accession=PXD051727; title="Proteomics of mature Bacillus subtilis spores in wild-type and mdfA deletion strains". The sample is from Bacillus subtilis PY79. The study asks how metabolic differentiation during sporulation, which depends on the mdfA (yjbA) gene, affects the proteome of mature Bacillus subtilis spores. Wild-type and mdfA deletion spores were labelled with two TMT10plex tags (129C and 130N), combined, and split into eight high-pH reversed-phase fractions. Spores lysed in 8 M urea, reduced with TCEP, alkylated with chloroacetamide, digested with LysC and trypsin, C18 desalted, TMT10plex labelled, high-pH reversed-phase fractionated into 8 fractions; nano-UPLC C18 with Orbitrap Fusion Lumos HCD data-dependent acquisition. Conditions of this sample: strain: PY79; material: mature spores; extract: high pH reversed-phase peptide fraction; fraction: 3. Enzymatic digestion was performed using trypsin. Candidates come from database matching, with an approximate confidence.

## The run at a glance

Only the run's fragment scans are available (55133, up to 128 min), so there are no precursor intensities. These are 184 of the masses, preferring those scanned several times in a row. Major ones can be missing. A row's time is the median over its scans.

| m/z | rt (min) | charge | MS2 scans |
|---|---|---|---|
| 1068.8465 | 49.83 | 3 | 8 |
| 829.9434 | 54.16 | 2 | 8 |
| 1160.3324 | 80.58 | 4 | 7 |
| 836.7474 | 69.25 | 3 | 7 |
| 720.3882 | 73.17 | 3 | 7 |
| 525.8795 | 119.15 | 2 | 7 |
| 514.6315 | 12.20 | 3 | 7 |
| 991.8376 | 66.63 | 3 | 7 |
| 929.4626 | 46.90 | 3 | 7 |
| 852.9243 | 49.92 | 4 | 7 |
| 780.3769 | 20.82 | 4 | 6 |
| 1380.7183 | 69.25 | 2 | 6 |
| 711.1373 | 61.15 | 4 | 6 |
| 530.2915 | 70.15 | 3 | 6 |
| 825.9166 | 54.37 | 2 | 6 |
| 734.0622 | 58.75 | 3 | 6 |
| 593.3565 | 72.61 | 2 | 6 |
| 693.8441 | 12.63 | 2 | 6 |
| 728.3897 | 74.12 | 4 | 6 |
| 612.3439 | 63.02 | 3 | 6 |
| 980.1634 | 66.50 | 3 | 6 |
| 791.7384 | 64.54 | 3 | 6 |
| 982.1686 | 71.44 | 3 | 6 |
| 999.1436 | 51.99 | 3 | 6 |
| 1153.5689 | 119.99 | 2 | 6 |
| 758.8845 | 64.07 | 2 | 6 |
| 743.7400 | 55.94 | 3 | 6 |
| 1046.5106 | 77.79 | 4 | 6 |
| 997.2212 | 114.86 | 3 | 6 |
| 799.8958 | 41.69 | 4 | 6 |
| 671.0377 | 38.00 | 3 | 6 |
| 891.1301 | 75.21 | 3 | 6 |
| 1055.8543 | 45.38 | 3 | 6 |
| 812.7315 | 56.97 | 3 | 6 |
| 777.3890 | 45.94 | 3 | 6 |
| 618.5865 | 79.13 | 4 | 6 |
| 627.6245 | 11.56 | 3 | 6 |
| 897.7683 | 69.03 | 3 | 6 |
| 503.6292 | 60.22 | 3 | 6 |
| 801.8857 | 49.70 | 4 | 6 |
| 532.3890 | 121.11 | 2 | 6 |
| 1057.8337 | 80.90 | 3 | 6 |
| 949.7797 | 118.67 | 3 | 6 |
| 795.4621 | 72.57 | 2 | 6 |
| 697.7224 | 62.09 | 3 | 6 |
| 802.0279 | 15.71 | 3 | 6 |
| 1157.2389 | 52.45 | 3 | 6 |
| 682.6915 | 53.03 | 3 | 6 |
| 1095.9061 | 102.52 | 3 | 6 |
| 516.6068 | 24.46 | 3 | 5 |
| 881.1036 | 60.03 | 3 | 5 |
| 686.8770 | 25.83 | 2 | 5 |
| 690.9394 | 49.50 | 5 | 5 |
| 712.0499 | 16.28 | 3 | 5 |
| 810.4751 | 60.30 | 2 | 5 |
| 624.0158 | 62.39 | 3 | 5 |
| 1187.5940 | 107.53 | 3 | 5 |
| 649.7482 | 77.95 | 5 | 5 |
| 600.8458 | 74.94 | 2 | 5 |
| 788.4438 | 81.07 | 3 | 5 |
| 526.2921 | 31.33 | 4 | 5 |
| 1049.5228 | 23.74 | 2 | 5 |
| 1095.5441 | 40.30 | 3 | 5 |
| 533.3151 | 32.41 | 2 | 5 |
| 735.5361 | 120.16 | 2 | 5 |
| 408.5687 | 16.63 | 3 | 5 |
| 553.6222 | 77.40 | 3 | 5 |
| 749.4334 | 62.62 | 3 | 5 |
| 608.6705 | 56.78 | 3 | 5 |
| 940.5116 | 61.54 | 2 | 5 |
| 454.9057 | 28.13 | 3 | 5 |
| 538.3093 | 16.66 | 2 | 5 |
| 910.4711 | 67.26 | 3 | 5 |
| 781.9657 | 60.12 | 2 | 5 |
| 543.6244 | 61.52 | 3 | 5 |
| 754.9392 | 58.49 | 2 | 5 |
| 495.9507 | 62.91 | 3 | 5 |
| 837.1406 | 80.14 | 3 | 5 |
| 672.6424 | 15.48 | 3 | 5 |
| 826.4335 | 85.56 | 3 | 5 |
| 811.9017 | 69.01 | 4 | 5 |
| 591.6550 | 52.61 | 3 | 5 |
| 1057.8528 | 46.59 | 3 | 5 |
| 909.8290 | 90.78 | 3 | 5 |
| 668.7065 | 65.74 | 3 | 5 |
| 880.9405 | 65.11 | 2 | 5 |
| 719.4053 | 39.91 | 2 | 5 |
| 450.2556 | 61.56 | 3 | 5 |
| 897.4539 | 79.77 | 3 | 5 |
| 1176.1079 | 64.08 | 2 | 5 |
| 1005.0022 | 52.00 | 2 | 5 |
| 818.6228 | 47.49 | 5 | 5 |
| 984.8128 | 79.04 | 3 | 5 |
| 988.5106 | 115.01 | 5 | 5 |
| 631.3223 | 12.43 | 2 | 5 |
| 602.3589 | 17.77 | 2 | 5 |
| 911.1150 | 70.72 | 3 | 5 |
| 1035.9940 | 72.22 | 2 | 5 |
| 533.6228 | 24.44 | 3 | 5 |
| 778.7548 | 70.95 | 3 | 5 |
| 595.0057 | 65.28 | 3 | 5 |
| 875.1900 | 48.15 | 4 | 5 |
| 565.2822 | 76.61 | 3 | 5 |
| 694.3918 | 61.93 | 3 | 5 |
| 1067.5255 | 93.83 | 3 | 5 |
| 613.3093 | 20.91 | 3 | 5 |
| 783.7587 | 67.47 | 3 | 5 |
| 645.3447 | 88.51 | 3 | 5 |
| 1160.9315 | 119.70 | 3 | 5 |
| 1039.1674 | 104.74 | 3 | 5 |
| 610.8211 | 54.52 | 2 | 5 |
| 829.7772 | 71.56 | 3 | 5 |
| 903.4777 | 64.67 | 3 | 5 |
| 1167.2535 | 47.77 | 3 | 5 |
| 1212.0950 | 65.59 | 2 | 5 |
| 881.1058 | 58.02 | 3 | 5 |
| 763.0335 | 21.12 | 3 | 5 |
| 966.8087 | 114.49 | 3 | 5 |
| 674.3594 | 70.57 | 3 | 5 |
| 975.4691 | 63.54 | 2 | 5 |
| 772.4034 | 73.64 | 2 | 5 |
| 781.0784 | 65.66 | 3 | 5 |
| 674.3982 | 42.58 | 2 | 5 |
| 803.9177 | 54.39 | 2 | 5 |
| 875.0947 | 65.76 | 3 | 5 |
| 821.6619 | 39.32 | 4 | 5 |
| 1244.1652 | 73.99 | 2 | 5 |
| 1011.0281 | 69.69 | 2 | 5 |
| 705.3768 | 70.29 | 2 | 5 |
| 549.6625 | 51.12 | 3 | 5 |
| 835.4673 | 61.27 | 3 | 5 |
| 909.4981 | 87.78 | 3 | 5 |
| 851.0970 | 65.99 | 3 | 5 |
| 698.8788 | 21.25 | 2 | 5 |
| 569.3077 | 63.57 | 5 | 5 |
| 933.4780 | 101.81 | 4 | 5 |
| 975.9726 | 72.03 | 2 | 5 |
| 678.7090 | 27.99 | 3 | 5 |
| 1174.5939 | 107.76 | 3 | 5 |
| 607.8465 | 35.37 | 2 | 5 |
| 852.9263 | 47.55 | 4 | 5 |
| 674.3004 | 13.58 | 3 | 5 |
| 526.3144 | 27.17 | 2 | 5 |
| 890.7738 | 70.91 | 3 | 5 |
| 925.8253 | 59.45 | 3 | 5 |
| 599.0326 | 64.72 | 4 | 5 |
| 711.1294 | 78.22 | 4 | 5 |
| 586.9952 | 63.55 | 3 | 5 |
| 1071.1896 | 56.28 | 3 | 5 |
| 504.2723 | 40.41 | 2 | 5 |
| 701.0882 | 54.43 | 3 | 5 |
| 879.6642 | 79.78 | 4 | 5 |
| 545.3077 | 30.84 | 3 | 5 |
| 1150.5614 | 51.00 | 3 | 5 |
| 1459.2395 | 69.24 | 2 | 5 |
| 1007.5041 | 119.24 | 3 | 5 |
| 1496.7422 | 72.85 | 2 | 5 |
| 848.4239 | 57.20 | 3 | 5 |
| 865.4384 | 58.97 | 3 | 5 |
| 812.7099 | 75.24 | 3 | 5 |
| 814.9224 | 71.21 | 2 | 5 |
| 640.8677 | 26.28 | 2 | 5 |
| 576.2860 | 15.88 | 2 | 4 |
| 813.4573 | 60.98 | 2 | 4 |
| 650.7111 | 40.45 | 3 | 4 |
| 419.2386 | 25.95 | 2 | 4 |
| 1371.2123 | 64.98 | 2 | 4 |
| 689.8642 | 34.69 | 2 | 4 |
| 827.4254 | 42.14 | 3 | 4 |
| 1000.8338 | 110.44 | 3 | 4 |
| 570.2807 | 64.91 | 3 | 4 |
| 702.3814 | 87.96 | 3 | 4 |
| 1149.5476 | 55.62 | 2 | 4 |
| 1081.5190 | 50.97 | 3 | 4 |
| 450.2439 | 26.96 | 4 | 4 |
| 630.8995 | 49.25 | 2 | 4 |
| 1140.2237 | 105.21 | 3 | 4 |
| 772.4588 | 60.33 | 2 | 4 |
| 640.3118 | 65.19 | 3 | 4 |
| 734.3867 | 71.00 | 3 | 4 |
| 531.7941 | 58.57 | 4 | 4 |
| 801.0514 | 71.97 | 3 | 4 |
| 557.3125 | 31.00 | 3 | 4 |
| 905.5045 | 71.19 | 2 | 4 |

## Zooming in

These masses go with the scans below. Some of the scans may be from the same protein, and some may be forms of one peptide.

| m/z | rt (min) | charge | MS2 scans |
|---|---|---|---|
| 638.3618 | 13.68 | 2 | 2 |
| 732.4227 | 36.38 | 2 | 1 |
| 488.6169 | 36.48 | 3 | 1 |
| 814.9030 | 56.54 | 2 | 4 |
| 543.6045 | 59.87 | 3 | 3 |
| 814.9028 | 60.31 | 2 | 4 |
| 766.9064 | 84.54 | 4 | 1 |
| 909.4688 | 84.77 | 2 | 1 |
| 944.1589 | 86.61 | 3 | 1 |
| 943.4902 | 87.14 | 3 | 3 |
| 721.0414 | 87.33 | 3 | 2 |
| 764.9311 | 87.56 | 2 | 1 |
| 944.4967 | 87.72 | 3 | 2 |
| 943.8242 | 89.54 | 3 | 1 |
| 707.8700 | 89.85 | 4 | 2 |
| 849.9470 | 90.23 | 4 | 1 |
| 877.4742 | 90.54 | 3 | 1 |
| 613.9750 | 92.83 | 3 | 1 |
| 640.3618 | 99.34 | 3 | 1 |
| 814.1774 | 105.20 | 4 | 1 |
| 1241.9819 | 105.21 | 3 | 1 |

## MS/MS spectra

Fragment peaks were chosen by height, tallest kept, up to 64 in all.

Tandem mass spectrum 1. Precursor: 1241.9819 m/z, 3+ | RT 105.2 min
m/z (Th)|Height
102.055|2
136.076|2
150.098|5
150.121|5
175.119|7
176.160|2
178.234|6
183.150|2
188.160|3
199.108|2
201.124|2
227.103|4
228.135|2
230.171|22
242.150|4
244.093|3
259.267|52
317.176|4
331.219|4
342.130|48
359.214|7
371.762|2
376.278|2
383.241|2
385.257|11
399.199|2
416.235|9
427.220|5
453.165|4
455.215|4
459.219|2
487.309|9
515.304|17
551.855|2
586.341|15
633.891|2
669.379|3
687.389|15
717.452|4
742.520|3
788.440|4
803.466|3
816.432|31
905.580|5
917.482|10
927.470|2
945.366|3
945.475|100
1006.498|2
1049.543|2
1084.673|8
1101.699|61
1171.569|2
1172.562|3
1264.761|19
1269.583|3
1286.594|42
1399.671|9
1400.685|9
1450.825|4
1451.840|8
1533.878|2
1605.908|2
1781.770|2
Assigned peaks: 102.055 is immonium E | 136.076 is immonium Y | 175.119 is y1 | 199.108 is internal EP-CO | 227.103 is internal EP | 228.135 is internal VQ | 230.171 is cleaved tag | 242.150 is internal IQ | 244.093 is internal QD | 331.219 is a1 | 342.130 is internal PED | 359.214 is b1 | 371.762 is y4^2 | 385.257 is y3 | 416.235 is b2 | 455.215 is internal PEDI | 487.309 is a3 | 515.304 is b3 | 586.341 is b4 | 669.379 is b5-H2O | 687.389 is b5 | 717.452 is internal PVYK(+229.16) | 742.520 is y4 | 788.440 is a6 | 816.432 is b6 | 905.580 is y5 | 917.482 is a7 | 927.470 is b7-H2O | 945.475 is b7 | 1084.673 is y7-NH3 | 1101.699 is y7 | 1171.569 is b9 | 1264.761 is y8 | 1286.594 is b10 | 1399.671 is b11 | 1400.685 is b11 13C | 1533.878 is y10-CH4SO
Leading candidate: (+229.16)-EGVATEEPEDIIQAVQDAM(+15.99)WYPVYK(+229.16)PIR at M+2
Confidence in the match: 95%
Also possible: none close
Source protein: NAD-dependent malic enzyme 3 (malS, O34389)

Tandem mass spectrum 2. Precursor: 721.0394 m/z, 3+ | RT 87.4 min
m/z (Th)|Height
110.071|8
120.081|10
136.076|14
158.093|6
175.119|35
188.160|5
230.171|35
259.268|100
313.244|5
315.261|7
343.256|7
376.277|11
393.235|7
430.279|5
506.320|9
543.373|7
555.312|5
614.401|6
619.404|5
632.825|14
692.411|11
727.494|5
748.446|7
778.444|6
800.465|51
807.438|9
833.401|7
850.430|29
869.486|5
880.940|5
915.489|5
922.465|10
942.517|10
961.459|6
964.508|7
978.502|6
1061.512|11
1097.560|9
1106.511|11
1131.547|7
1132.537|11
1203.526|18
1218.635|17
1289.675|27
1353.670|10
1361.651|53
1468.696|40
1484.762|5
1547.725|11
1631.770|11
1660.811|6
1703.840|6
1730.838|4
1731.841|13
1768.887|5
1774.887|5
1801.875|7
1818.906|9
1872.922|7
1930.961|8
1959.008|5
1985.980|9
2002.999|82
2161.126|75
Assigned peaks: 120.081 is immonium F | 136.076 is immonium Y | 158.093 is y1-NH3 | 175.119 is y1 | 230.171 is cleaved tag | 430.279 is y4 | 555.312 is b3-NH3 | 692.411 is y6 | 807.438 is y7 | 833.401 is b5-NH3 | 850.430 is b5 | 922.465 is y8 | 961.459 is b6-NH3 | 978.502 is b6 | 1353.670 is b9 | 1468.696 is b10 | 1631.770 is b11 | 1730.838 is b12 | 1731.841 is b12 13C | 1801.875 is b13 | 1985.980 is b15
Leading candidate: (+229.16)-GERYDQFIDDYVALAR at M+1
Confidence in the match: 99%
Also possible: none close
Source protein: NAD-dependent malic enzyme 3 (malS, O34389)

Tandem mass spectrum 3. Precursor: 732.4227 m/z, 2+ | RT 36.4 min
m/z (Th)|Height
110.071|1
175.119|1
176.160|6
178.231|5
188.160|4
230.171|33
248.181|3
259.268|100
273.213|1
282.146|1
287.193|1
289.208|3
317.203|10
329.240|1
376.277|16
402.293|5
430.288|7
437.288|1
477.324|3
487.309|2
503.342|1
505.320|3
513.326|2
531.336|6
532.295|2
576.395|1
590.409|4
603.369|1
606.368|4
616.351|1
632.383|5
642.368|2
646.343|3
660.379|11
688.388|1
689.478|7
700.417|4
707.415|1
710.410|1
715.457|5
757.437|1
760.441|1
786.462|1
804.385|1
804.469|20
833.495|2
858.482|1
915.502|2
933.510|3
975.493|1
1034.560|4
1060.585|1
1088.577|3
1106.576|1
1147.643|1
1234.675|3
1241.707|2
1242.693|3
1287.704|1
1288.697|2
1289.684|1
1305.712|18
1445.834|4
Assigned peaks: 230.171 is cleaved tag | 289.208 is a1 | 317.203 is b1 | 376.277 is y1 | 402.293 is a2 | 430.288 is b2 | 487.309 is y2-H2O | 503.342 is a3 | 505.320 is y2 | 513.326 is b3-H2O | 531.336 is b3 | 606.368 is y3 | 632.383 is a4 | 642.368 is b4-H2O | 660.379 is b4 | 707.415 is y4 | 757.437 is b5 | 786.462 is y5-H2O | 804.469 is y5 | 858.482 is b6 | 915.502 is y6-H2O | 933.510 is y6 | 1034.560 is y7 | 1088.577 is b8 | 1147.643 is y8
Leading candidate: (+229.16)-SLTEPTTEK(+229.16)
Confidence in the match: 99%
Also possible: none close
Source protein: Spore germination protein A1 (gerAA, P07868)

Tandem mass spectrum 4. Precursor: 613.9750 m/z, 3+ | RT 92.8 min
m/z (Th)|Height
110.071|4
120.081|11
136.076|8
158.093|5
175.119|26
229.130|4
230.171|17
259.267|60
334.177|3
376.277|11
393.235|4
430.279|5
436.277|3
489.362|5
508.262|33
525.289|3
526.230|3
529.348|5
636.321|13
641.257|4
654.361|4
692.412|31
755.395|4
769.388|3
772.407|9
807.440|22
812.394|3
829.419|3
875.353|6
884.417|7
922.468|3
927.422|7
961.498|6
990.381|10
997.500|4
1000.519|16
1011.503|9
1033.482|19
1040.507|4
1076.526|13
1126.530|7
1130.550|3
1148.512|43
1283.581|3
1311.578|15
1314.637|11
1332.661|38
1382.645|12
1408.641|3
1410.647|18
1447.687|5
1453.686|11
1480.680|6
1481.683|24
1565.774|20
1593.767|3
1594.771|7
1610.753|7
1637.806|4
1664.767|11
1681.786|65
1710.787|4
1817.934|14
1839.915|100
Assigned peaks: 120.081 is immonium F | 136.076 is immonium Y | 158.093 is y1-NH3 | 175.119 is y1 | 229.130 is y2-NH3 | 230.171 is cleaved tag | 334.177 is internal YVA | 393.235 is b1 | 430.279 is y4 | 508.262 is b2 | 526.230 is internal QFID(+21.98) | 529.348 is y5 | 636.321 is b3 | 692.412 is y6 | 807.440 is y7 | 927.422 is y8-NH3 | 1033.482 is b6 | 1040.507 is y9-NH3 | 1148.512 is b7 | 1283.581 is a8 | 1311.578 is b8 | 1332.661 is y11 | 1382.645 is a9 | 1410.647 is b9 | 1447.687 is y12 | 1453.686 is a10 | 1481.683 is b10 | 1594.771 is b11 | 1839.915 is precursor
Leading candidate: (+229.16)-YDQFIDDYVALAR and a sodium ion in place of a proton (+21.982 Da), position not fixed by the fragments
Confidence in the match: 90%
Also possible: none close
Source protein: NAD-dependent malic enzyme 3 (malS, O34389)

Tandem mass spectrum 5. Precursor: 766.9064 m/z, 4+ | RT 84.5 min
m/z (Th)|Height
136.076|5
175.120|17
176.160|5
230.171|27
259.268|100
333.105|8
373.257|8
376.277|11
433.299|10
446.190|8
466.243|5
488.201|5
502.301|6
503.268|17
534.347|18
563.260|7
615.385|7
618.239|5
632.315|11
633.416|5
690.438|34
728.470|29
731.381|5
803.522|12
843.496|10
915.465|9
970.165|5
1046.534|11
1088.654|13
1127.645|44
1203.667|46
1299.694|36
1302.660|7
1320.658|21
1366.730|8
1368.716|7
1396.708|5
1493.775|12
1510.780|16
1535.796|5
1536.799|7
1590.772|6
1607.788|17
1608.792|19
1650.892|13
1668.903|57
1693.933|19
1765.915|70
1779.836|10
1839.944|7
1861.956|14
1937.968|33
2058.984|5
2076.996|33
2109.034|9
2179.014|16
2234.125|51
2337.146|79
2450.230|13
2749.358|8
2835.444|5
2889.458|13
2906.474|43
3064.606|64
Assigned peaks: 136.076 is immonium Y | 175.120 is y1 | 230.171 is cleaved tag | 373.257 is y3 | 502.301 is y4 | 503.268 is b3 | 563.260 is internal DYQR | 615.385 is y5 | 632.315 is b4 | 728.470 is y6 | 731.381 is b5 | 843.496 is y7 | 1127.645 is y11 | 1203.667 is b7 | 1299.694 is y13 | 1366.730 is b8 | 1396.708 is y14-H2O | 1650.892 is b10 | 1765.915 is b11 | 1861.956 is y17 | 1937.968 is b13 | 2109.034 is b16 | 2337.146 is b18 | 2450.230 is b19 | 3064.606 is precursor
Leading candidate: (+229.16)-SADEVK(+229.16)DYQRN(+0.98)GDGGGIDLLEVVR
Confidence in the match: 95%
Also possible: none close
Source protein: NAD-dependent malic enzyme 3 (malS, O34389)

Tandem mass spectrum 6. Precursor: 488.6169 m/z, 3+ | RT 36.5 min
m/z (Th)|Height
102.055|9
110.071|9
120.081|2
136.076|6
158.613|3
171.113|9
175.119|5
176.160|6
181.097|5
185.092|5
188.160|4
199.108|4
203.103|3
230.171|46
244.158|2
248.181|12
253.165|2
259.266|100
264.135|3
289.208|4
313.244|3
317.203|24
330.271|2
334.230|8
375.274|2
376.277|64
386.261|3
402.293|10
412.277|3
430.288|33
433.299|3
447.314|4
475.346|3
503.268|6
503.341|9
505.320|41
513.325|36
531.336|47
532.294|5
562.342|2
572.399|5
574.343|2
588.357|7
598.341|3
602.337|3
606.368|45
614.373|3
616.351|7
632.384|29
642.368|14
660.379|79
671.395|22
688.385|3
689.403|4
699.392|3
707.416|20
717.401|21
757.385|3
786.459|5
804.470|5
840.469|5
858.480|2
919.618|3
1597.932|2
The same neutral mass as scan 3, in a different charge state and at about the same time. Shared peaks include that scan's b3, b4, b6, y1, y2, y3, y4 and y5.
Assigned peaks: 102.055 is immonium E | 171.113 is internal PT-CO | 181.097 is internal PT-H2O | 185.092 is internal TT-H2O | 199.108 is internal PT | 203.103 is internal TT | 230.171 is cleaved tag | 244.158 is y2-H2O^2 | 253.165 is y2^2 | 289.208 is a1 | 317.203 is b1 | 376.277 is y1 | 402.293 is a2 | 412.277 is b2-H2O | 430.288 is b2 | 503.341 is a3 | 505.320 is y2 | 513.325 is b3-H2O | 531.336 is b3 | 588.357 is y3-H2O | 606.368 is y3 | 632.384 is a4 | 642.368 is b4-H2O | 660.379 is b4 | 689.403 is y4-H2O | 707.416 is y4 | 786.459 is y5-H2O | 804.470 is y5 | 840.469 is b6-H2O | 858.480 is b6
Leading candidate: (+229.16)-SLTEPTTEK(+229.16)
Confidence in the match: 99%
Also possible: none close
Source protein: Spore germination protein A1 (gerAA, P07868)

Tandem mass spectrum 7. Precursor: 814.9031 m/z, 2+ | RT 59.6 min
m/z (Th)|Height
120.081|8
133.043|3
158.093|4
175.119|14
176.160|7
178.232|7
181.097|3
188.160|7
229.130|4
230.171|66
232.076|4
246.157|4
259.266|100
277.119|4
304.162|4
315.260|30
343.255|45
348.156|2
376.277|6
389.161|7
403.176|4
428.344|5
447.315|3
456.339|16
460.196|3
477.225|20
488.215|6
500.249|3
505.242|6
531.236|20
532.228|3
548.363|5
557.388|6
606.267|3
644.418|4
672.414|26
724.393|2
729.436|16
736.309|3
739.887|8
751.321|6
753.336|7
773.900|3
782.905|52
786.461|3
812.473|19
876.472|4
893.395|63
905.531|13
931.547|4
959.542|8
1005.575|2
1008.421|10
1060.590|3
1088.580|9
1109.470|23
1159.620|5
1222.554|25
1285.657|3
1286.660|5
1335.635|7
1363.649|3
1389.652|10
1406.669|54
Assigned peaks: 120.081 is immonium F | 133.043 is immonium C(cam) | 158.093 is y1-NH3 | 175.119 is y1 | 229.130 is y2-NH3 | 230.171 is cleaved tag | 246.157 is y2 | 315.260 is a1 | 343.255 is b1 | 348.156 is internal FEA | 389.161 is y3-NH3 | 428.344 is a2 | 456.339 is b2 | 460.196 is y4-NH3 | 477.225 is y4 | 557.388 is b3 | 606.267 is y5 | 644.418 is a4 | 672.414 is b4 | 729.436 is b5 | 736.309 is y6-NH3 | 753.336 is y6 | 782.905 is precursor-CH4SO^2 | 812.473 is b6-CH4SO | 876.472 is b6 | 893.395 is y8-CH4SO | 959.542 is b7-CH4SO | 1008.421 is y9-CH4SO | 1088.580 is b8-CH4SO | 1109.470 is y10-CH4SO | 1159.620 is b9-CH4SO | 1222.554 is y11-CH4SO
Leading candidate: (+229.16)-LITDGM(+15.99)FEAC(+57.02)AR
Confidence in the match: 99%
Also possible: none close
Source protein: NAD-dependent malic enzyme 3 (malS, O34389)

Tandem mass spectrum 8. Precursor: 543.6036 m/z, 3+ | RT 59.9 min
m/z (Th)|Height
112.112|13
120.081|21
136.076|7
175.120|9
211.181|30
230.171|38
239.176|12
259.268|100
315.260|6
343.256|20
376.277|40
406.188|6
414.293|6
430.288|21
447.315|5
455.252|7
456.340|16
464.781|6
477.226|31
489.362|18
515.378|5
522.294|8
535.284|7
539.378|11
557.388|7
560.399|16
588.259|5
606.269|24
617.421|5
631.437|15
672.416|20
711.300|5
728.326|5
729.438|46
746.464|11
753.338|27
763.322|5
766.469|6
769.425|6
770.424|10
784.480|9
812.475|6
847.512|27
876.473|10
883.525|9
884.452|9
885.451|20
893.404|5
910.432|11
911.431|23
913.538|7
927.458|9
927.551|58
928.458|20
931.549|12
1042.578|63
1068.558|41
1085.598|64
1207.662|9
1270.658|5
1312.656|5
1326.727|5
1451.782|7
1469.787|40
The same neutral mass as scan 7, in a different charge state and at about the same time. Recurring here: scan 7's b3, b4, b5, b6, y1, y4, y5 and y6.
Assigned peaks: 120.081 is immonium F | 175.120 is y1 | 230.171 is cleaved tag | 315.260 is a1 | 343.256 is b1 | 406.188 is y3 | 456.340 is b2 | 477.226 is y4 | 539.378 is b3-H2O | 557.388 is b3 | 588.259 is y5-H2O | 606.269 is y5 | 672.416 is b4 | 729.438 is b5 | 753.338 is y6 | 812.475 is b6-CH4SO | 876.473 is b6
Leading candidate: (+229.16)-LITDGM(+15.99)FEAC(+57.02)AR
Confidence in the match: 99%
Also possible: none close
Source protein: NAD-dependent malic enzyme 3 (malS, O34389)

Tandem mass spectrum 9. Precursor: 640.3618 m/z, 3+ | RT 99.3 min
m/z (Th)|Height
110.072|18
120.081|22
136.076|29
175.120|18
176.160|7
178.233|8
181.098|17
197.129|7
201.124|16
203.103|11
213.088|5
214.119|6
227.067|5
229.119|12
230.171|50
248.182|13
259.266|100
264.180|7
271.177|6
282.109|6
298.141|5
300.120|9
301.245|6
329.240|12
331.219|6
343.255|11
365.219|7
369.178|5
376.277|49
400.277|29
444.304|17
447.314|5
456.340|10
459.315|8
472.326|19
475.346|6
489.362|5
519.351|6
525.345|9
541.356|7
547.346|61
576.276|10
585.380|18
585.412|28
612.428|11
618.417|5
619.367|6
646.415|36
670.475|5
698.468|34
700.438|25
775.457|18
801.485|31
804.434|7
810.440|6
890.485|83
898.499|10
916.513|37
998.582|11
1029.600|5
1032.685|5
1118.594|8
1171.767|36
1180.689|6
Assigned peaks: 120.081 is immonium F | 175.120 is y1 | 201.124 is internal VE-CO | 229.119 is internal VE | 230.171 is cleaved tag | 271.177 is y2-NH3 | 301.245 is a1 | 329.240 is b1 | 400.277 is b2 | 472.326 is y4 | 519.351 is a3 | 547.346 is b3 | 585.412 is y5 | 618.417 is a4 | 646.415 is b4 | 700.438 is y6 | 775.457 is b5 | 801.485 is y7 | 890.485 is b6 | 898.499 is y8-H2O | 916.513 is y8 | 1029.600 is y9 | 1118.594 is b8
Leading candidate: (+229.16)-VAFVEDIDTN(+0.98)LALIR
Confidence in the match: 99%
Also possible: none close
Source protein: Spore germination protein A1 (gerAA, P07868)

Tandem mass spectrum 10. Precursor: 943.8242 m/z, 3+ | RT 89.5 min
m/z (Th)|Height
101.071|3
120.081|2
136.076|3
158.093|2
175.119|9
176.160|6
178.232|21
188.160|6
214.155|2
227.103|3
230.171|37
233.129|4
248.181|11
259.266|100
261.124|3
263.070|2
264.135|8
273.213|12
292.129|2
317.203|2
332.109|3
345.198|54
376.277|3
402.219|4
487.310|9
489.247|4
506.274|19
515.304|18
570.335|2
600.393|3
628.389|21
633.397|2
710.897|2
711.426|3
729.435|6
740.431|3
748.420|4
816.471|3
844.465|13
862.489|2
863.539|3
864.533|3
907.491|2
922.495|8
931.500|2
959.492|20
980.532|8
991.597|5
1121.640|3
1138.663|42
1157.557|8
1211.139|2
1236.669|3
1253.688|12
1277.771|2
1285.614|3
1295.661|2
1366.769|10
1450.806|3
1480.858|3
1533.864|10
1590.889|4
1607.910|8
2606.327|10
Assigned peaks: 101.071 is immonium Q | 120.081 is immonium F | 136.076 is immonium Y | 158.093 is y1-NH3 | 175.119 is y1 | 230.171 is cleaved tag | 233.129 is internal PY-CO | 261.124 is internal PY | 263.070 is internal DM(+15.99) | 317.203 is a1 | 332.109 is internal TDD | 345.198 is b1 | 402.219 is b2 | 487.310 is a3 | 489.247 is y4-NH3 | 506.274 is y4 | 515.304 is b3 | 600.393 is a4 | 628.389 is b4 | 633.397 is internal FQK(+229.16) | 711.426 is b5-H2O | 729.435 is b5 | 740.431 is y10^2 | 748.420 is internal DFQK(+229.16) | 816.471 is a6 | 844.465 is b6 | 863.539 is y5 | 931.500 is a7 | 959.492 is b7 | 991.597 is y6 | 1121.640 is y7-NH3 | 1138.663 is y7 | 1157.557 is b9-CH4SO | 1236.669 is y8-NH3 | 1253.688 is y8 | 1285.614 is b10-CH4SO | 1366.769 is y9 | 1590.889 is y11-NH3 | 1607.910 is y11
Leading candidate: (+229.16)-N(+0.98)GLLTDDM(+15.99)DQLLDFQK(+229.16)PYAR at M+1
Confidence in the match: 90%
Also possible: none close
Source protein: NAD-dependent malic enzyme 3 (malS, O34389)

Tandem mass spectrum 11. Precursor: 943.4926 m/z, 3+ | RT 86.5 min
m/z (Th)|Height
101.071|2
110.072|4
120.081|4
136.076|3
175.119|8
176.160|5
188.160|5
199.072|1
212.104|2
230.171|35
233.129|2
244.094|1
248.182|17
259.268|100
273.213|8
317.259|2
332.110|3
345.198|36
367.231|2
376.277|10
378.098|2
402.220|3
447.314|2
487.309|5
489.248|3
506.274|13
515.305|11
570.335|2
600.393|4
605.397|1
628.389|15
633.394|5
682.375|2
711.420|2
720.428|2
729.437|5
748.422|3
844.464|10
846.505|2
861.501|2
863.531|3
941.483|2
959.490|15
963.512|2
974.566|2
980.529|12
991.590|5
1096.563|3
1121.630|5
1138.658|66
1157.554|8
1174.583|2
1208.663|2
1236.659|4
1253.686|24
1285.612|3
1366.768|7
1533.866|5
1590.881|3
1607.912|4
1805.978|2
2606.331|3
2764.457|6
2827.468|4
Assigned peaks: 101.071 is immonium Q | 120.081 is immonium F | 136.076 is immonium Y | 175.119 is y1 | 230.171 is cleaved tag | 244.094 is internal DQ | 332.110 is internal TDD | 345.198 is b1 | 378.098 is internal DDM(+15.99) | 402.220 is b2 | 487.309 is a3 | 489.248 is y4-NH3 | 506.274 is y4 | 515.305 is b3 | 600.393 is a4 | 628.389 is b4 | 633.394 is internal FQK(+229.16) | 711.420 is b5-H2O | 729.437 is b5 | 748.422 is internal DFQK(+229.16) | 844.464 is b6 | 846.505 is y5-NH3 | 863.531 is y5 | 941.483 is b7-H2O | 959.490 is b7 | 974.566 is y6-NH3 | 991.590 is y6 | 1121.630 is y7-NH3 | 1138.658 is y7 | 1157.554 is b9-CH4SO | 1236.659 is y8-NH3 | 1253.686 is y8 | 1285.612 is b10-CH4SO | 1366.768 is y9 | 1590.881 is y11-NH3 | 1607.912 is y11 | 1805.978 is y13-CH4SO
Leading candidate: (+229.16)-N(+0.98)GLLTDDM(+15.99)DQLLDFQK(+229.16)PYAR
Confidence in the match: 99%
Also possible: none close
Source protein: NAD-dependent malic enzyme 3 (malS, O34389)

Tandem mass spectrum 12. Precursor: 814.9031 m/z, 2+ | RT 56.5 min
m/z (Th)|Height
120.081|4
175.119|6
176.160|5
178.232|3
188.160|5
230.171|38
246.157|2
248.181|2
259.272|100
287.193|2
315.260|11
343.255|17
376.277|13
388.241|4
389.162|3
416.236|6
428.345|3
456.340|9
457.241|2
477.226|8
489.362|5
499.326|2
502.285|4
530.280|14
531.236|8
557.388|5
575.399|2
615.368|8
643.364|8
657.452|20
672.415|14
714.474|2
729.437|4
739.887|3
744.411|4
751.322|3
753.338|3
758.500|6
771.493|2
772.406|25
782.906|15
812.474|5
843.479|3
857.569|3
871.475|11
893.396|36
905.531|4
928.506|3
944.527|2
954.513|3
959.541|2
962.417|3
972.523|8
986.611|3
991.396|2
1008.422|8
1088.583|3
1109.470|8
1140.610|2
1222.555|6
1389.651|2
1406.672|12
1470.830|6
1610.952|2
The same precursor as scan 7, but 3 min earlier. Recurring here: that scan's b2, b3, b4, b5, y1, y2, y4 and y6.
Assigned peaks: 120.081 is immonium F | 175.119 is y1 | 230.171 is cleaved tag | 246.157 is y2 | 315.260 is a1 | 343.255 is b1 | 389.162 is y3-NH3 | 428.345 is a2 | 456.340 is b2 | 477.226 is y4 | 557.388 is b3 | 672.415 is b4 | 729.437 is b5 | 753.338 is y6 | 782.906 is precursor-CH4SO^2 | 812.474 is b6-CH4SO | 893.396 is y8-CH4SO | 959.541 is b7-CH4SO | 1008.422 is y9-CH4SO | 1088.583 is b8-CH4SO | 1109.470 is y10-CH4SO | 1222.555 is y11-CH4SO
Leading candidate: (+229.16)-LITDGM(+15.99)FEAC(+57.02)AR
Confidence in the match: 99%
Also possible: none close
Source protein: NAD-dependent malic enzyme 3 (malS, O34389)
Looks chimeric with: (+229.16)-GENIEVTPALK(+229.16)/2 at m/z 814.99, with 376.277 is y1 | 416.236 is b2 | 489.362 is y2 | 530.280 is b3 | 643.364 is b4 | 657.452 is y4 | 758.500 is y5 | 772.406 is b5 | 857.569 is y6 | 871.475 is b6 | 972.523 is b7 | 986.611 is y7 | 1140.610 is b9

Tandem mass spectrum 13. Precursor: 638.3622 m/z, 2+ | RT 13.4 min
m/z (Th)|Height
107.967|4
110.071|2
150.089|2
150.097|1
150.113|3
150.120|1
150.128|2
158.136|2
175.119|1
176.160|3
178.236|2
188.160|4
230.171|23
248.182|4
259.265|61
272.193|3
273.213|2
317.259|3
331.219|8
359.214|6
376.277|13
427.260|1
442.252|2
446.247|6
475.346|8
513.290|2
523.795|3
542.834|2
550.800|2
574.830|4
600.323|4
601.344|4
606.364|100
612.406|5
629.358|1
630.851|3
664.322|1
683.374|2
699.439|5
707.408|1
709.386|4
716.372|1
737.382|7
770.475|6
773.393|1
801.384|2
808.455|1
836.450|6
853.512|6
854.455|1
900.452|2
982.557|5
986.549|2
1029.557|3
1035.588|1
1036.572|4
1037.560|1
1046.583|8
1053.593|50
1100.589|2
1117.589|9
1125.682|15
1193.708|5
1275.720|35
Assigned peaks: 110.071 is immonium H | 230.171 is cleaved tag | 331.219 is a1 | 359.214 is b1 | 376.277 is y1 | 442.252 is b2-CH4SO | 475.346 is y2 | 513.290 is b3-CH4SO | 600.323 is b4-CH4SO | 606.364 is precursor-CH4SO^2 | 612.406 is y3 | 629.358 is precursor-H2O^2 | 664.322 is b4 | 699.439 is y4 | 737.382 is b5-CH4SO | 770.475 is y5 | 801.384 is b5 | 836.450 is b6-CH4SO | 853.512 is y6-CH4SO | 900.452 is b6 | 1275.720 is precursor
Leading candidate: (+229.16)-EM(+15.99)ASHVK(+229.16)
Confidence in the match: 90%
Also possible: none close
Source protein: NAD-dependent malic enzyme 3 (malS, O34389)

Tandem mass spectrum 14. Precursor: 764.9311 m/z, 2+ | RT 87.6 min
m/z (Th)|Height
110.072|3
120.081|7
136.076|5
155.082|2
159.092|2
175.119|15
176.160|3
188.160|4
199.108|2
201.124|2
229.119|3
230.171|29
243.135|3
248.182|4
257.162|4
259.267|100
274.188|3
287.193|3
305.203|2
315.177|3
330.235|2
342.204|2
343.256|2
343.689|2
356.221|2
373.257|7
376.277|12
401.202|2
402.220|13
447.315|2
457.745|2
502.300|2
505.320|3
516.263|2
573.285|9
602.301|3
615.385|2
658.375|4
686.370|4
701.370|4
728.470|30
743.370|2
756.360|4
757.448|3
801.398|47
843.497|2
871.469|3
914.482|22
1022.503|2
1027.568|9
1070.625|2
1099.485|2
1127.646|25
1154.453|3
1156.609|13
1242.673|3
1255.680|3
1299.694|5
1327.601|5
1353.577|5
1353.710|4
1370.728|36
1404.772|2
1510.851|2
Against scan 5, the neutral mass is about 1535.75 Da lighter. Shared peaks include that scan's y1, y3, y4, y5, y6, y7 and y11. Moved by the same mass: that scan's b13 to 402.220 (b2 here), b16 to 573.285 (b5 here), b18 to 801.398 (b7 here), b19 to 914.482 (b8 here).
Assigned peaks: 175.119 is y1 | 201.124 is internal ID-CO | 229.119 is internal ID | 230.171 is cleaved tag | 243.135 is internal LE | 257.162 is y2-NH3 | 274.188 is y2 | 287.193 is b1 | 342.204 is internal IDL | 356.221 is internal LLE | 373.257 is y3 | 402.220 is b2 | 502.300 is y4 | 516.263 is b4 | 573.285 is b5 | 615.385 is y5 | 658.375 is a6 | 686.370 is b6 | 728.470 is y6 | 801.398 is b7 | 843.497 is y7 | 914.482 is b8 | 1027.568 is b9 | 1070.625 is y10 | 1127.646 is y11 | 1156.609 is b10 | 1242.673 is y12 | 1255.680 is b11
Leading candidate: (+229.16)-GDGGGIDLLEVVR
Confidence in the match: 99%
Also possible: none close
Source protein: NAD-dependent malic enzyme 3 (malS, O34389)

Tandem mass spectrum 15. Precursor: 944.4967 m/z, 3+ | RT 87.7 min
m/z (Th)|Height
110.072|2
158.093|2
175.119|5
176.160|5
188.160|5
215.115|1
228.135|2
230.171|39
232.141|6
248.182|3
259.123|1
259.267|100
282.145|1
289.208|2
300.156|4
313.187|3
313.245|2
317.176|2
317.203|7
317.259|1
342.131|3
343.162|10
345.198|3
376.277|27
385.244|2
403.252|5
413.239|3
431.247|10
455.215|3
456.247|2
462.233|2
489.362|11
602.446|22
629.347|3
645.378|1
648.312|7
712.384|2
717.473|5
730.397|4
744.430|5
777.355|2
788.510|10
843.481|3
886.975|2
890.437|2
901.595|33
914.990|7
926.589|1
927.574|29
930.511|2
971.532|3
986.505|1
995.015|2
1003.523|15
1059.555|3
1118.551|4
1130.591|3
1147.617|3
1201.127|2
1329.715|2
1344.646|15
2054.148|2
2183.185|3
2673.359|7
Assigned peaks: 158.093 is y1-NH3 | 175.119 is y1 | 215.115 is y2-NH3 | 230.171 is cleaved tag | 232.141 is y2 | 282.145 is internal PTT-H2O | 289.208 is a1 | 300.156 is internal PTT | 317.203 is b1 | 342.131 is internal PED | 403.252 is a2 | 413.239 is b2-H2O | 431.247 is b2 | 455.215 is internal PEDL | 462.233 is y4 | 629.347 is b4 | 645.378 is internal SEAK(+229.16) | 648.312 is y5 | 712.384 is b5-H2O | 730.397 is b5 | 744.430 is b10^2 | 777.355 is y6 | 843.481 is b6 | 886.975 is y13^2 | 890.437 is y7 | 914.990 is b13^2 | 930.511 is b7 | 971.532 is b14^2 | 986.505 is y8-NH3 | 995.015 is y15^2 | 1003.523 is y8 | 1059.555 is b8 | 1118.551 is y9 | 1130.591 is b9 | 1201.127 is y19^2 | 1344.646 is y11
Leading candidate: (+229.16)-SNPTTLSEAK(+229.16)PEDLIEWTEGR
Confidence in the match: 99%
Also possible: none close
Source protein: NAD-dependent malic enzyme 3 (malS, O34389)

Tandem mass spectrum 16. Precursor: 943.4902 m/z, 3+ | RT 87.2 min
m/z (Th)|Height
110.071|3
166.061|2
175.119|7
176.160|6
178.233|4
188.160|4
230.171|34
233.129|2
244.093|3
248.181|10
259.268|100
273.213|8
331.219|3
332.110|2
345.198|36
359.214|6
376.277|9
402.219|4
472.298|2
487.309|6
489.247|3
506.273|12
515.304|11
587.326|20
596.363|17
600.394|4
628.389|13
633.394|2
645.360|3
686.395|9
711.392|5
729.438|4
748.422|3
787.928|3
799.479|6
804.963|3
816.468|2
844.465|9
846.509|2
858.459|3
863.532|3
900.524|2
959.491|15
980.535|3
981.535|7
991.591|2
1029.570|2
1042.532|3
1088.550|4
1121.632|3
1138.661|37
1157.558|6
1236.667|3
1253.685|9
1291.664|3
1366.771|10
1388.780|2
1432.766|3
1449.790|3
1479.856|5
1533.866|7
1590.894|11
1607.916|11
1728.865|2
Same precursor as scan 11. Recurring here: scan 11's y1, y4, y5, y6, y7, y8, y9 and y11.
Assigned peaks: 175.119 is y1 | 230.171 is cleaved tag | 332.110 is internal TDD | 345.198 is b1 | 402.219 is b2 | 487.309 is a3 | 489.247 is y4-NH3 | 506.273 is y4 | 515.304 is b3 | 600.394 is a4 | 628.389 is b4 | 633.394 is internal FQK(+229.16) | 729.438 is b5 | 748.422 is internal DFQK(+229.16) | 816.468 is a6 | 844.465 is b6 | 846.509 is y5-NH3 | 863.532 is y5 | 959.491 is b7 | 991.591 is y6 | 1042.532 is b8-CH4SO | 1121.632 is y7-NH3 | 1138.661 is y7 | 1157.558 is b9-CH4SO | 1236.667 is y8-NH3 | 1253.685 is y8 | 1366.771 is y9 | 1479.856 is y10 | 1590.894 is y11-NH3 | 1607.916 is y11
Leading candidate: (+229.16)-N(+0.98)GLLTDDM(+15.99)DQLLDFQK(+229.16)PYAR
Confidence in the match: 99%
Also possible: none close
Source protein: NAD-dependent malic enzyme 3 (malS, O34389)

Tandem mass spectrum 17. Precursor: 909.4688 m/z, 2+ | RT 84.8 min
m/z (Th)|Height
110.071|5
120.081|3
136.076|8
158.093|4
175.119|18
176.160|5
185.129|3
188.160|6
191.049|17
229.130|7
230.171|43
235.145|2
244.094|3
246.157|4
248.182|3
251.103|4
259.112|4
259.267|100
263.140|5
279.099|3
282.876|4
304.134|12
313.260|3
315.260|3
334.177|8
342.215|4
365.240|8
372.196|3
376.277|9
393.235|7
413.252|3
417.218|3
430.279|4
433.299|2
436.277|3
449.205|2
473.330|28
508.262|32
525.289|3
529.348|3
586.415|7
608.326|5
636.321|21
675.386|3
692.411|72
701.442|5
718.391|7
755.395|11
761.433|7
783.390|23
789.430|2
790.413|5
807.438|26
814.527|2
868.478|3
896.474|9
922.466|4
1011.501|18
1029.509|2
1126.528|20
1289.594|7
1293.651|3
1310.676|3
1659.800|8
Compared with scan 4, the neutral mass is about 21.98 Da lighter. Recurring here: scan 4's b1, b2, b3, y1, y4, y5, y6 and y7. Moved by the same mass: scan 4's b6 to 1011.501, b7 to 1126.528, b8 to 1289.594, y11 to 1310.676.
Assigned peaks: 120.081 is immonium F | 136.076 is immonium Y | 158.093 is y1-NH3 | 175.119 is y1 | 185.129 is internal AL | 229.130 is y2-NH3 | 230.171 is cleaved tag | 235.145 is internal YV-CO | 244.094 is internal DQ | 246.157 is y2 | 251.103 is internal DY-CO | 263.140 is internal YV | 279.099 is internal DY | 334.177 is internal YVA | 342.215 is y3-NH3 | 365.240 is a1 | 393.235 is b1 | 413.252 is y4-NH3 | 430.279 is y4 | 449.205 is internal DYVA | 508.262 is b2 | 529.348 is y5 | 608.326 is a3 | 636.321 is b3 | 675.386 is y6-NH3 | 692.411 is y6 | 755.395 is a4 | 783.390 is b4 | 789.430 is y7-H2O | 790.413 is y7-NH3 | 807.438 is y7 | 868.478 is a5 | 896.474 is b5 | 922.466 is y8 | 1011.501 is b6 | 1126.528 is b7 | 1289.594 is b8 | 1293.651 is y11-NH3 | 1310.676 is y11
Leading candidate: (+229.16)-YDQFIDDYVALAR
Confidence in the match: 99%
Also possible: none close
Source protein: NAD-dependent malic enzyme 3 (malS, O34389)

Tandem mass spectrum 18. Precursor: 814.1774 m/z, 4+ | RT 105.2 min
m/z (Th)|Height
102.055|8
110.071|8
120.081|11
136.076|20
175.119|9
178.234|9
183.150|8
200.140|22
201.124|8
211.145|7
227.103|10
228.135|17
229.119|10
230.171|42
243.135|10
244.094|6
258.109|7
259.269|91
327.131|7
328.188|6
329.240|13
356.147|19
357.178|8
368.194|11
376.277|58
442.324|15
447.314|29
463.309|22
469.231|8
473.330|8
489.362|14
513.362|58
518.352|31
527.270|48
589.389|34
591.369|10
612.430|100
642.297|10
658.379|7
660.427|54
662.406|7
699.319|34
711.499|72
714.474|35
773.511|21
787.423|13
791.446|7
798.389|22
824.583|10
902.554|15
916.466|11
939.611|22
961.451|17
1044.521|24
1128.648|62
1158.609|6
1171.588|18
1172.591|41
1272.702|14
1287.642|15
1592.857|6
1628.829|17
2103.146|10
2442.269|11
Assigned peaks: 102.055 is immonium E | 110.071 is immonium H | 136.076 is immonium Y | 175.119 is y1 | 230.171 is cleaved tag | 244.094 is internal DAG | 327.131 is internal NDP | 328.188 is internal VLD | 329.240 is b1 | 357.178 is internal LDAG | 442.324 is b2 | 513.362 is b3 | 527.270 is y4 | 612.430 is b4 | 642.297 is y5 | 699.319 is y6 | 711.499 is b5 | 798.389 is y7 | 824.583 is b6 | 939.611 is b7 | 961.451 is y8 | 1171.588 is y10
Leading candidate: (+229.16)-VLAVVLDAGTN(+0.98)QESLLNDPLYVGN(+0.98)QHSR
Confidence in the match: 45%
Also possible: (+229.16)-VLAVVLDAGTNQESLLN(+0.98)DPLYVGN(+0.98)QHSR - 25%; (+229.16)-VLAVVLDAGTNQ(+0.98)ESLLNDPLYVGN(+0.98)QHSR - 10%; (+229.16)-VLAVVLDAGTNQESLLNDPLYVGN(+0.98)QHSR at M+1 - 10%
Source protein: NAD-dependent malic enzyme 3 (malS, O34389)

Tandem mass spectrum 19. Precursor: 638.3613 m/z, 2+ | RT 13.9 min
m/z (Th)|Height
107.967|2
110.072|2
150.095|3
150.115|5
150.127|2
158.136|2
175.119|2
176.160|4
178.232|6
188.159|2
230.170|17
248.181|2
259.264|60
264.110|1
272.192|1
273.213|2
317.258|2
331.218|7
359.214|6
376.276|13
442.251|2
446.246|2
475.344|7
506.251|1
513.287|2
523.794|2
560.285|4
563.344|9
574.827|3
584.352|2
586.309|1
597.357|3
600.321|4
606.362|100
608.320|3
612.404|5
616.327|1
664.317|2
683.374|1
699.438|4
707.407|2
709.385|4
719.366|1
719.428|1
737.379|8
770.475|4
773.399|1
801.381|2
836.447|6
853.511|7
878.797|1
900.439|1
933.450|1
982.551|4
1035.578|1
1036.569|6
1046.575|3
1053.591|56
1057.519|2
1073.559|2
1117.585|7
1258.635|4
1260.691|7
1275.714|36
The same precursor as scan 13. Recurring here: scan 13's b4, b5, b6, y1, y2, y3, y4 and y5.
Assigned peaks: 110.072 is immonium H | 230.170 is cleaved tag | 331.218 is a1 | 359.214 is b1 | 376.276 is y1 | 442.251 is b2-CH4SO | 475.344 is y2 | 506.251 is b2 | 513.287 is b3-CH4SO | 600.321 is b4-CH4SO | 606.362 is precursor-CH4SO^2 | 612.404 is y3 | 664.317 is b4 | 699.438 is y4 | 737.379 is b5-CH4SO | 770.475 is y5 | 801.381 is b5 | 836.447 is b6-CH4SO | 853.511 is y6-CH4SO | 900.439 is b6 | 1275.714 is precursor
Leading candidate: (+229.16)-EM(+15.99)ASHVK(+229.16)
Confidence in the match: 90%
Also possible: none close
Source protein: NAD-dependent malic enzyme 3 (malS, O34389)

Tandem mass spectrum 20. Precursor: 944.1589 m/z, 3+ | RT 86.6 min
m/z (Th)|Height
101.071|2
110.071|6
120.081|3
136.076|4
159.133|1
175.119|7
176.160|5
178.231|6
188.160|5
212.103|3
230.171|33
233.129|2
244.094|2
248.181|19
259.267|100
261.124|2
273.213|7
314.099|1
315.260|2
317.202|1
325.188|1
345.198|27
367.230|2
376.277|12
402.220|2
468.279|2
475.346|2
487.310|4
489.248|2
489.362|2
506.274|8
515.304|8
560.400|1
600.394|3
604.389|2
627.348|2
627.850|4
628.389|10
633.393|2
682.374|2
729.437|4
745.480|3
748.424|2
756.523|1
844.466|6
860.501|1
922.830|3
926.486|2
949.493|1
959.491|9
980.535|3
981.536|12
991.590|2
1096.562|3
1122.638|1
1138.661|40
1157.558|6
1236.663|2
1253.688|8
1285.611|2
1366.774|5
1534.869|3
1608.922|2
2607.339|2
Assigned peaks: 101.071 is immonium Q | 120.081 is immonium F | 136.076 is immonium Y | 175.119 is y1 | 230.171 is cleaved tag | 317.202 is a1 | 345.198 is b1 | 402.220 is b2 | 487.310 is a3 | 489.248 is y4-NH3 | 506.274 is y4 | 515.304 is b3 | 600.394 is a4 | 627.348 is y8^2 | 627.850 is y8^2 13C | 628.389 is b4 | 633.393 is internal FQK(+229.16) | 729.437 is b5 | 748.424 is internal DFQK(+229.16) | 844.466 is b6 | 926.486 is y13-H2O^2 | 959.491 is b7 | 991.590 is y6 | 1138.661 is y7 | 1157.558 is b9-CH4SO | 1236.663 is y8-NH3 | 1253.688 is y8 | 1285.611 is b10-CH4SO | 1366.774 is y9
Leading candidate: (+229.16)-N(+0.98)GLLTDDM(+15.99)DQLLDFQK(+229.16)PYAR at M+2
Confidence in the match: 90%
Also possible: none close
Source protein: NAD-dependent malic enzyme 3 (malS, O34389)

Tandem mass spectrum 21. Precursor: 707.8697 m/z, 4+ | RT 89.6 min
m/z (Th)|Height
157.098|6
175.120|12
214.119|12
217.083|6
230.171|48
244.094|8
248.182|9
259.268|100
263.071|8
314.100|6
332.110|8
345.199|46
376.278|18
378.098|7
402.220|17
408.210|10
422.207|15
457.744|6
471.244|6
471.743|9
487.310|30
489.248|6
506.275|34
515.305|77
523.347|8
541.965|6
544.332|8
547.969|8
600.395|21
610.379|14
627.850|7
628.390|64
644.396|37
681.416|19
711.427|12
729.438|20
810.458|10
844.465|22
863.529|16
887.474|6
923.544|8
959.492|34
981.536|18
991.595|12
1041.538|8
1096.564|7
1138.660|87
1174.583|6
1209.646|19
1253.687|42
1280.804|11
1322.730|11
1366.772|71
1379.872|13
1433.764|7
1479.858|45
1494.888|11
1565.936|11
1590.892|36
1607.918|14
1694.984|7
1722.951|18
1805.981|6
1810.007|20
Same neutral mass as scan 16, at another charge, but 2 min later. Shared peaks include that scan's y4, y5, y6, y7, y8, y9, y10 and y11.
Assigned peaks: 175.120 is y1 | 217.083 is internal TD | 230.171 is cleaved tag | 244.094 is internal DQ | 263.071 is internal DM(+15.99) | 314.100 is internal TDD-H2O | 332.110 is internal TDD | 345.199 is b1 | 378.098 is internal DDM(+15.99) | 402.220 is b2 | 487.310 is a3 | 489.248 is y4-NH3 | 506.275 is y4 | 515.305 is b3 | 600.395 is a4 | 610.379 is b4-H2O | 628.390 is b4 | 711.427 is b5-H2O | 729.438 is b5 | 844.465 is b6 | 863.529 is y5 | 959.492 is b7 | 991.595 is y6 | 1138.660 is y7 | 1253.687 is y8 | 1366.772 is y9 | 1479.858 is y10 | 1590.892 is y11-NH3 | 1607.918 is y11 | 1722.951 is y12 | 1805.981 is y13-CH4SO
Leading candidate: (+229.16)-N(+0.98)GLLTDDM(+15.99)DQLLDFQK(+229.16)PYAR
Confidence in the match: 99%
Also possible: none close
Source protein: NAD-dependent malic enzyme 3 (malS, O34389)

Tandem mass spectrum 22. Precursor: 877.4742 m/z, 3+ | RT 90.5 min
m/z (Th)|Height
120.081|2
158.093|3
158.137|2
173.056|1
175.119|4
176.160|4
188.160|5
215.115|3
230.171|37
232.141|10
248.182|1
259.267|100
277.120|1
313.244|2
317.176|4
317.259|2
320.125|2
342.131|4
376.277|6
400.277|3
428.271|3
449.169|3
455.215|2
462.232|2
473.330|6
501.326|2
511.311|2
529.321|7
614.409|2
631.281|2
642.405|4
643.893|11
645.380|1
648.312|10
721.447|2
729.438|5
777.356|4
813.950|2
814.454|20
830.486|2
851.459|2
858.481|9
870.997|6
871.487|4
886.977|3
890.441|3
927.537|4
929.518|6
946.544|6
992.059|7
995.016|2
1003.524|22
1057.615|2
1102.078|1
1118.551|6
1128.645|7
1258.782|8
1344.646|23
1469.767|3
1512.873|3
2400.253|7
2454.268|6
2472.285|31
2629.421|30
Relative to scan 15, this peptide measures about 201.07 Da lighter. Shared peaks include scan 15's y5, y6, y7, y8, y9, y11, y13^2 and y15^2. Moved by the same mass: scan 15's b4 to 428.271 (b2 here), b5 to 529.321 (b3 here), b6 to 642.405 (b4 here), b7 to 729.438 (b5 here), b8 to 858.481 (b6 here).
Assigned peaks: 158.093 is y1-NH3 | 175.119 is y1 | 215.115 is y2-NH3 | 230.171 is cleaved tag | 232.141 is y2 | 342.131 is internal PED | 400.277 is a2 | 428.271 is b2 | 455.215 is internal PEDL | 462.232 is y4 | 501.326 is a3 | 511.311 is b3-H2O | 529.321 is b3 | 614.409 is a4 | 631.281 is y5-NH3 | 642.405 is b4 | 643.893 is b8^2 | 645.380 is internal SEAK(+229.16) | 648.312 is y5 | 729.438 is b5 | 777.356 is y6 | 814.454 is b11^2 | 830.486 is a6 | 851.459 is y12^2 | 858.481 is b6 | 870.997 is b12^2 | 886.977 is y13^2 | 890.441 is y7 | 927.537 is b13^2 | 929.518 is b7 | 992.059 is b14^2 | 995.016 is y15^2 | 1003.524 is y8 | 1102.078 is y17^2 | 1118.551 is y9 | 1344.646 is y11 | 1512.873 is b10
Leading candidate: (+229.16)-PTTLSEAK(+229.16)PEDLIEWTEGR
Confidence in the match: 99%
Also possible: none close
Source protein: NAD-dependent malic enzyme 3 (malS, O34389)

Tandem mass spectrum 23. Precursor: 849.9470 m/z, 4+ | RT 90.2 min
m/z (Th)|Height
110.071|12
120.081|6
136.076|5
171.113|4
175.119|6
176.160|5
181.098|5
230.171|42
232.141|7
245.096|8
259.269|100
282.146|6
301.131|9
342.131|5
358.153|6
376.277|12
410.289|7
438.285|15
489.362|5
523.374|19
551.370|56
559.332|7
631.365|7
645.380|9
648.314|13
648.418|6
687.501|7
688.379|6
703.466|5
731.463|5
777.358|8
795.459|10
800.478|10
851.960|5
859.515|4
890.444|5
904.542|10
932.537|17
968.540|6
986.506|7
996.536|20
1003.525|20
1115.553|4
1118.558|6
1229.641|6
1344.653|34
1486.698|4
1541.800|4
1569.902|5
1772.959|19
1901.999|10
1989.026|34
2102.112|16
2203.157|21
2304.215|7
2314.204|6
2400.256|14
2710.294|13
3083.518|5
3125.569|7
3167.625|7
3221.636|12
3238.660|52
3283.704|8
Against scan 15, this peptide measures about 565.29 Da heavier. The peaks in common include that scan's y1, y2, y5, y6, y7, y8, y9 and y11. Moved by the same mass: that scan's b2 to 996.536 (b9 here).
Assigned peaks: 175.119 is y1 | 181.098 is y3^2 | 230.171 is cleaved tag | 232.141 is y2 | 245.096 is internal PM(+15.99) | 342.131 is internal PED | 410.289 is a4 | 438.285 is b4 | 523.374 is a5 | 551.370 is b5 | 645.380 is internal SEAK(+229.16) | 648.314 is y5 | 648.418 is b6 | 731.463 is b7-CH4SO | 777.358 is y6 | 795.459 is b7 | 890.444 is y7 | 932.537 is b9-CH4SO | 968.540 is a9 | 986.506 is y8-NH3 | 996.536 is b9 | 1003.525 is y8 | 1118.558 is y9 | 1344.653 is y11 | 1772.959 is y13 | 1901.999 is y14 | 1989.026 is y15 | 2102.112 is y16 | 2203.157 is y17 | 2304.215 is y18
Leading candidate: RPAILPM(+15.99)SNPTTLSEAK(+229.16)PEDLIEWTEGR
Confidence in the match: 99%
Also possible: none close
Source protein: NAD-dependent malic enzyme 3 (malS, O34389)

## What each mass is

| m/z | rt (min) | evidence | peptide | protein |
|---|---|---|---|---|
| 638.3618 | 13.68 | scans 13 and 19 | (+229.16)-EM(+15.99)ASHVK(+229.16) | malS |
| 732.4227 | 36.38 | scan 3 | (+229.16)-SLTEPTTEK(+229.16) | gerAA |
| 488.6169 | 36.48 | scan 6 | (+229.16)-SLTEPTTEK(+229.16) | gerAA |
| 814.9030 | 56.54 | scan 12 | (+229.16)-LITDGM(+15.99)FEAC(+57.02)AR | malS |
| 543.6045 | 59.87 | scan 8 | (+229.16)-LITDGM(+15.99)FEAC(+57.02)AR | malS |
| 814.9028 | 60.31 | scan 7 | (+229.16)-LITDGM(+15.99)FEAC(+57.02)AR | malS |
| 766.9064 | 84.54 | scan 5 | (+229.16)-SADEVK(+229.16)DYQRN(+0.98)GDGGGIDLLEVVR | malS |
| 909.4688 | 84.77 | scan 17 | (+229.16)-YDQFIDDYVALAR | malS |
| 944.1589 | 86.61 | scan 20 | (+229.16)-N(+0.98)GLLTDDM(+15.99)DQLLDFQK(+229.16)PYAR at M+2 | malS |
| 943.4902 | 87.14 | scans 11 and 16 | (+229.16)-N(+0.98)GLLTDDM(+15.99)DQLLDFQK(+229.16)PYAR | malS |
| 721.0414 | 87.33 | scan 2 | (+229.16)-GERYDQFIDDYVALAR at M+1 | malS |
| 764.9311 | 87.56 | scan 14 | (+229.16)-GDGGGIDLLEVVR | malS |
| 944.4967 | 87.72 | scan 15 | (+229.16)-SNPTTLSEAK(+229.16)PEDLIEWTEGR | malS |
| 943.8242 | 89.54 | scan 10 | (+229.16)-N(+0.98)GLLTDDM(+15.99)DQLLDFQK(+229.16)PYAR at M+1 | malS |
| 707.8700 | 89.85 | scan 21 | (+229.16)-N(+0.98)GLLTDDM(+15.99)DQLLDFQK(+229.16)PYAR | malS |
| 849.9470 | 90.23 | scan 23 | RPAILPM(+15.99)SNPTTLSEAK(+229.16)PEDLIEWTEGR | malS |
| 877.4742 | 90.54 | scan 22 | (+229.16)-PTTLSEAK(+229.16)PEDLIEWTEGR | malS |
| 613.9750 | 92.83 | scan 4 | (+229.16)-YDQFIDDYVALAR and a sodium ion in place of a proton (+21.982 Da), position not fixed by the fragments | malS |
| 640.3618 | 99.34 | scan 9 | (+229.16)-VAFVEDIDTN(+0.98)LALIR | gerAA |
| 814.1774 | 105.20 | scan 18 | (+229.16)-VLAVVLDAGTN(+0.98)QESLLNDPLYVGN(+0.98)QHSR (modification uncertain) | malS |
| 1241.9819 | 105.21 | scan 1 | (+229.16)-EGVATEEPEDIIQAVQDAM(+15.99)WYPVYK(+229.16)PIR at M+2 | malS |

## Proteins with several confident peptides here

- Scans 1, 2, 4, 5, 7, 8, 10, 11, 12, 13, 14, 15, 16, 17, 18, 19, 20, 21, 22 and 23: 12 peptides of NAD-dependent malic enzyme 3 (malS, O34389). These scans cover residues 193-220, 223-238, 341-384, 408-442, 486-497 and 537-564 of its 566 residues.
- Scans 3, 6 and 9: 2 peptides of Spore germination protein A1 (gerAA, P07868). These scans cover residues 122-130 and 137-151 of its 482 residues.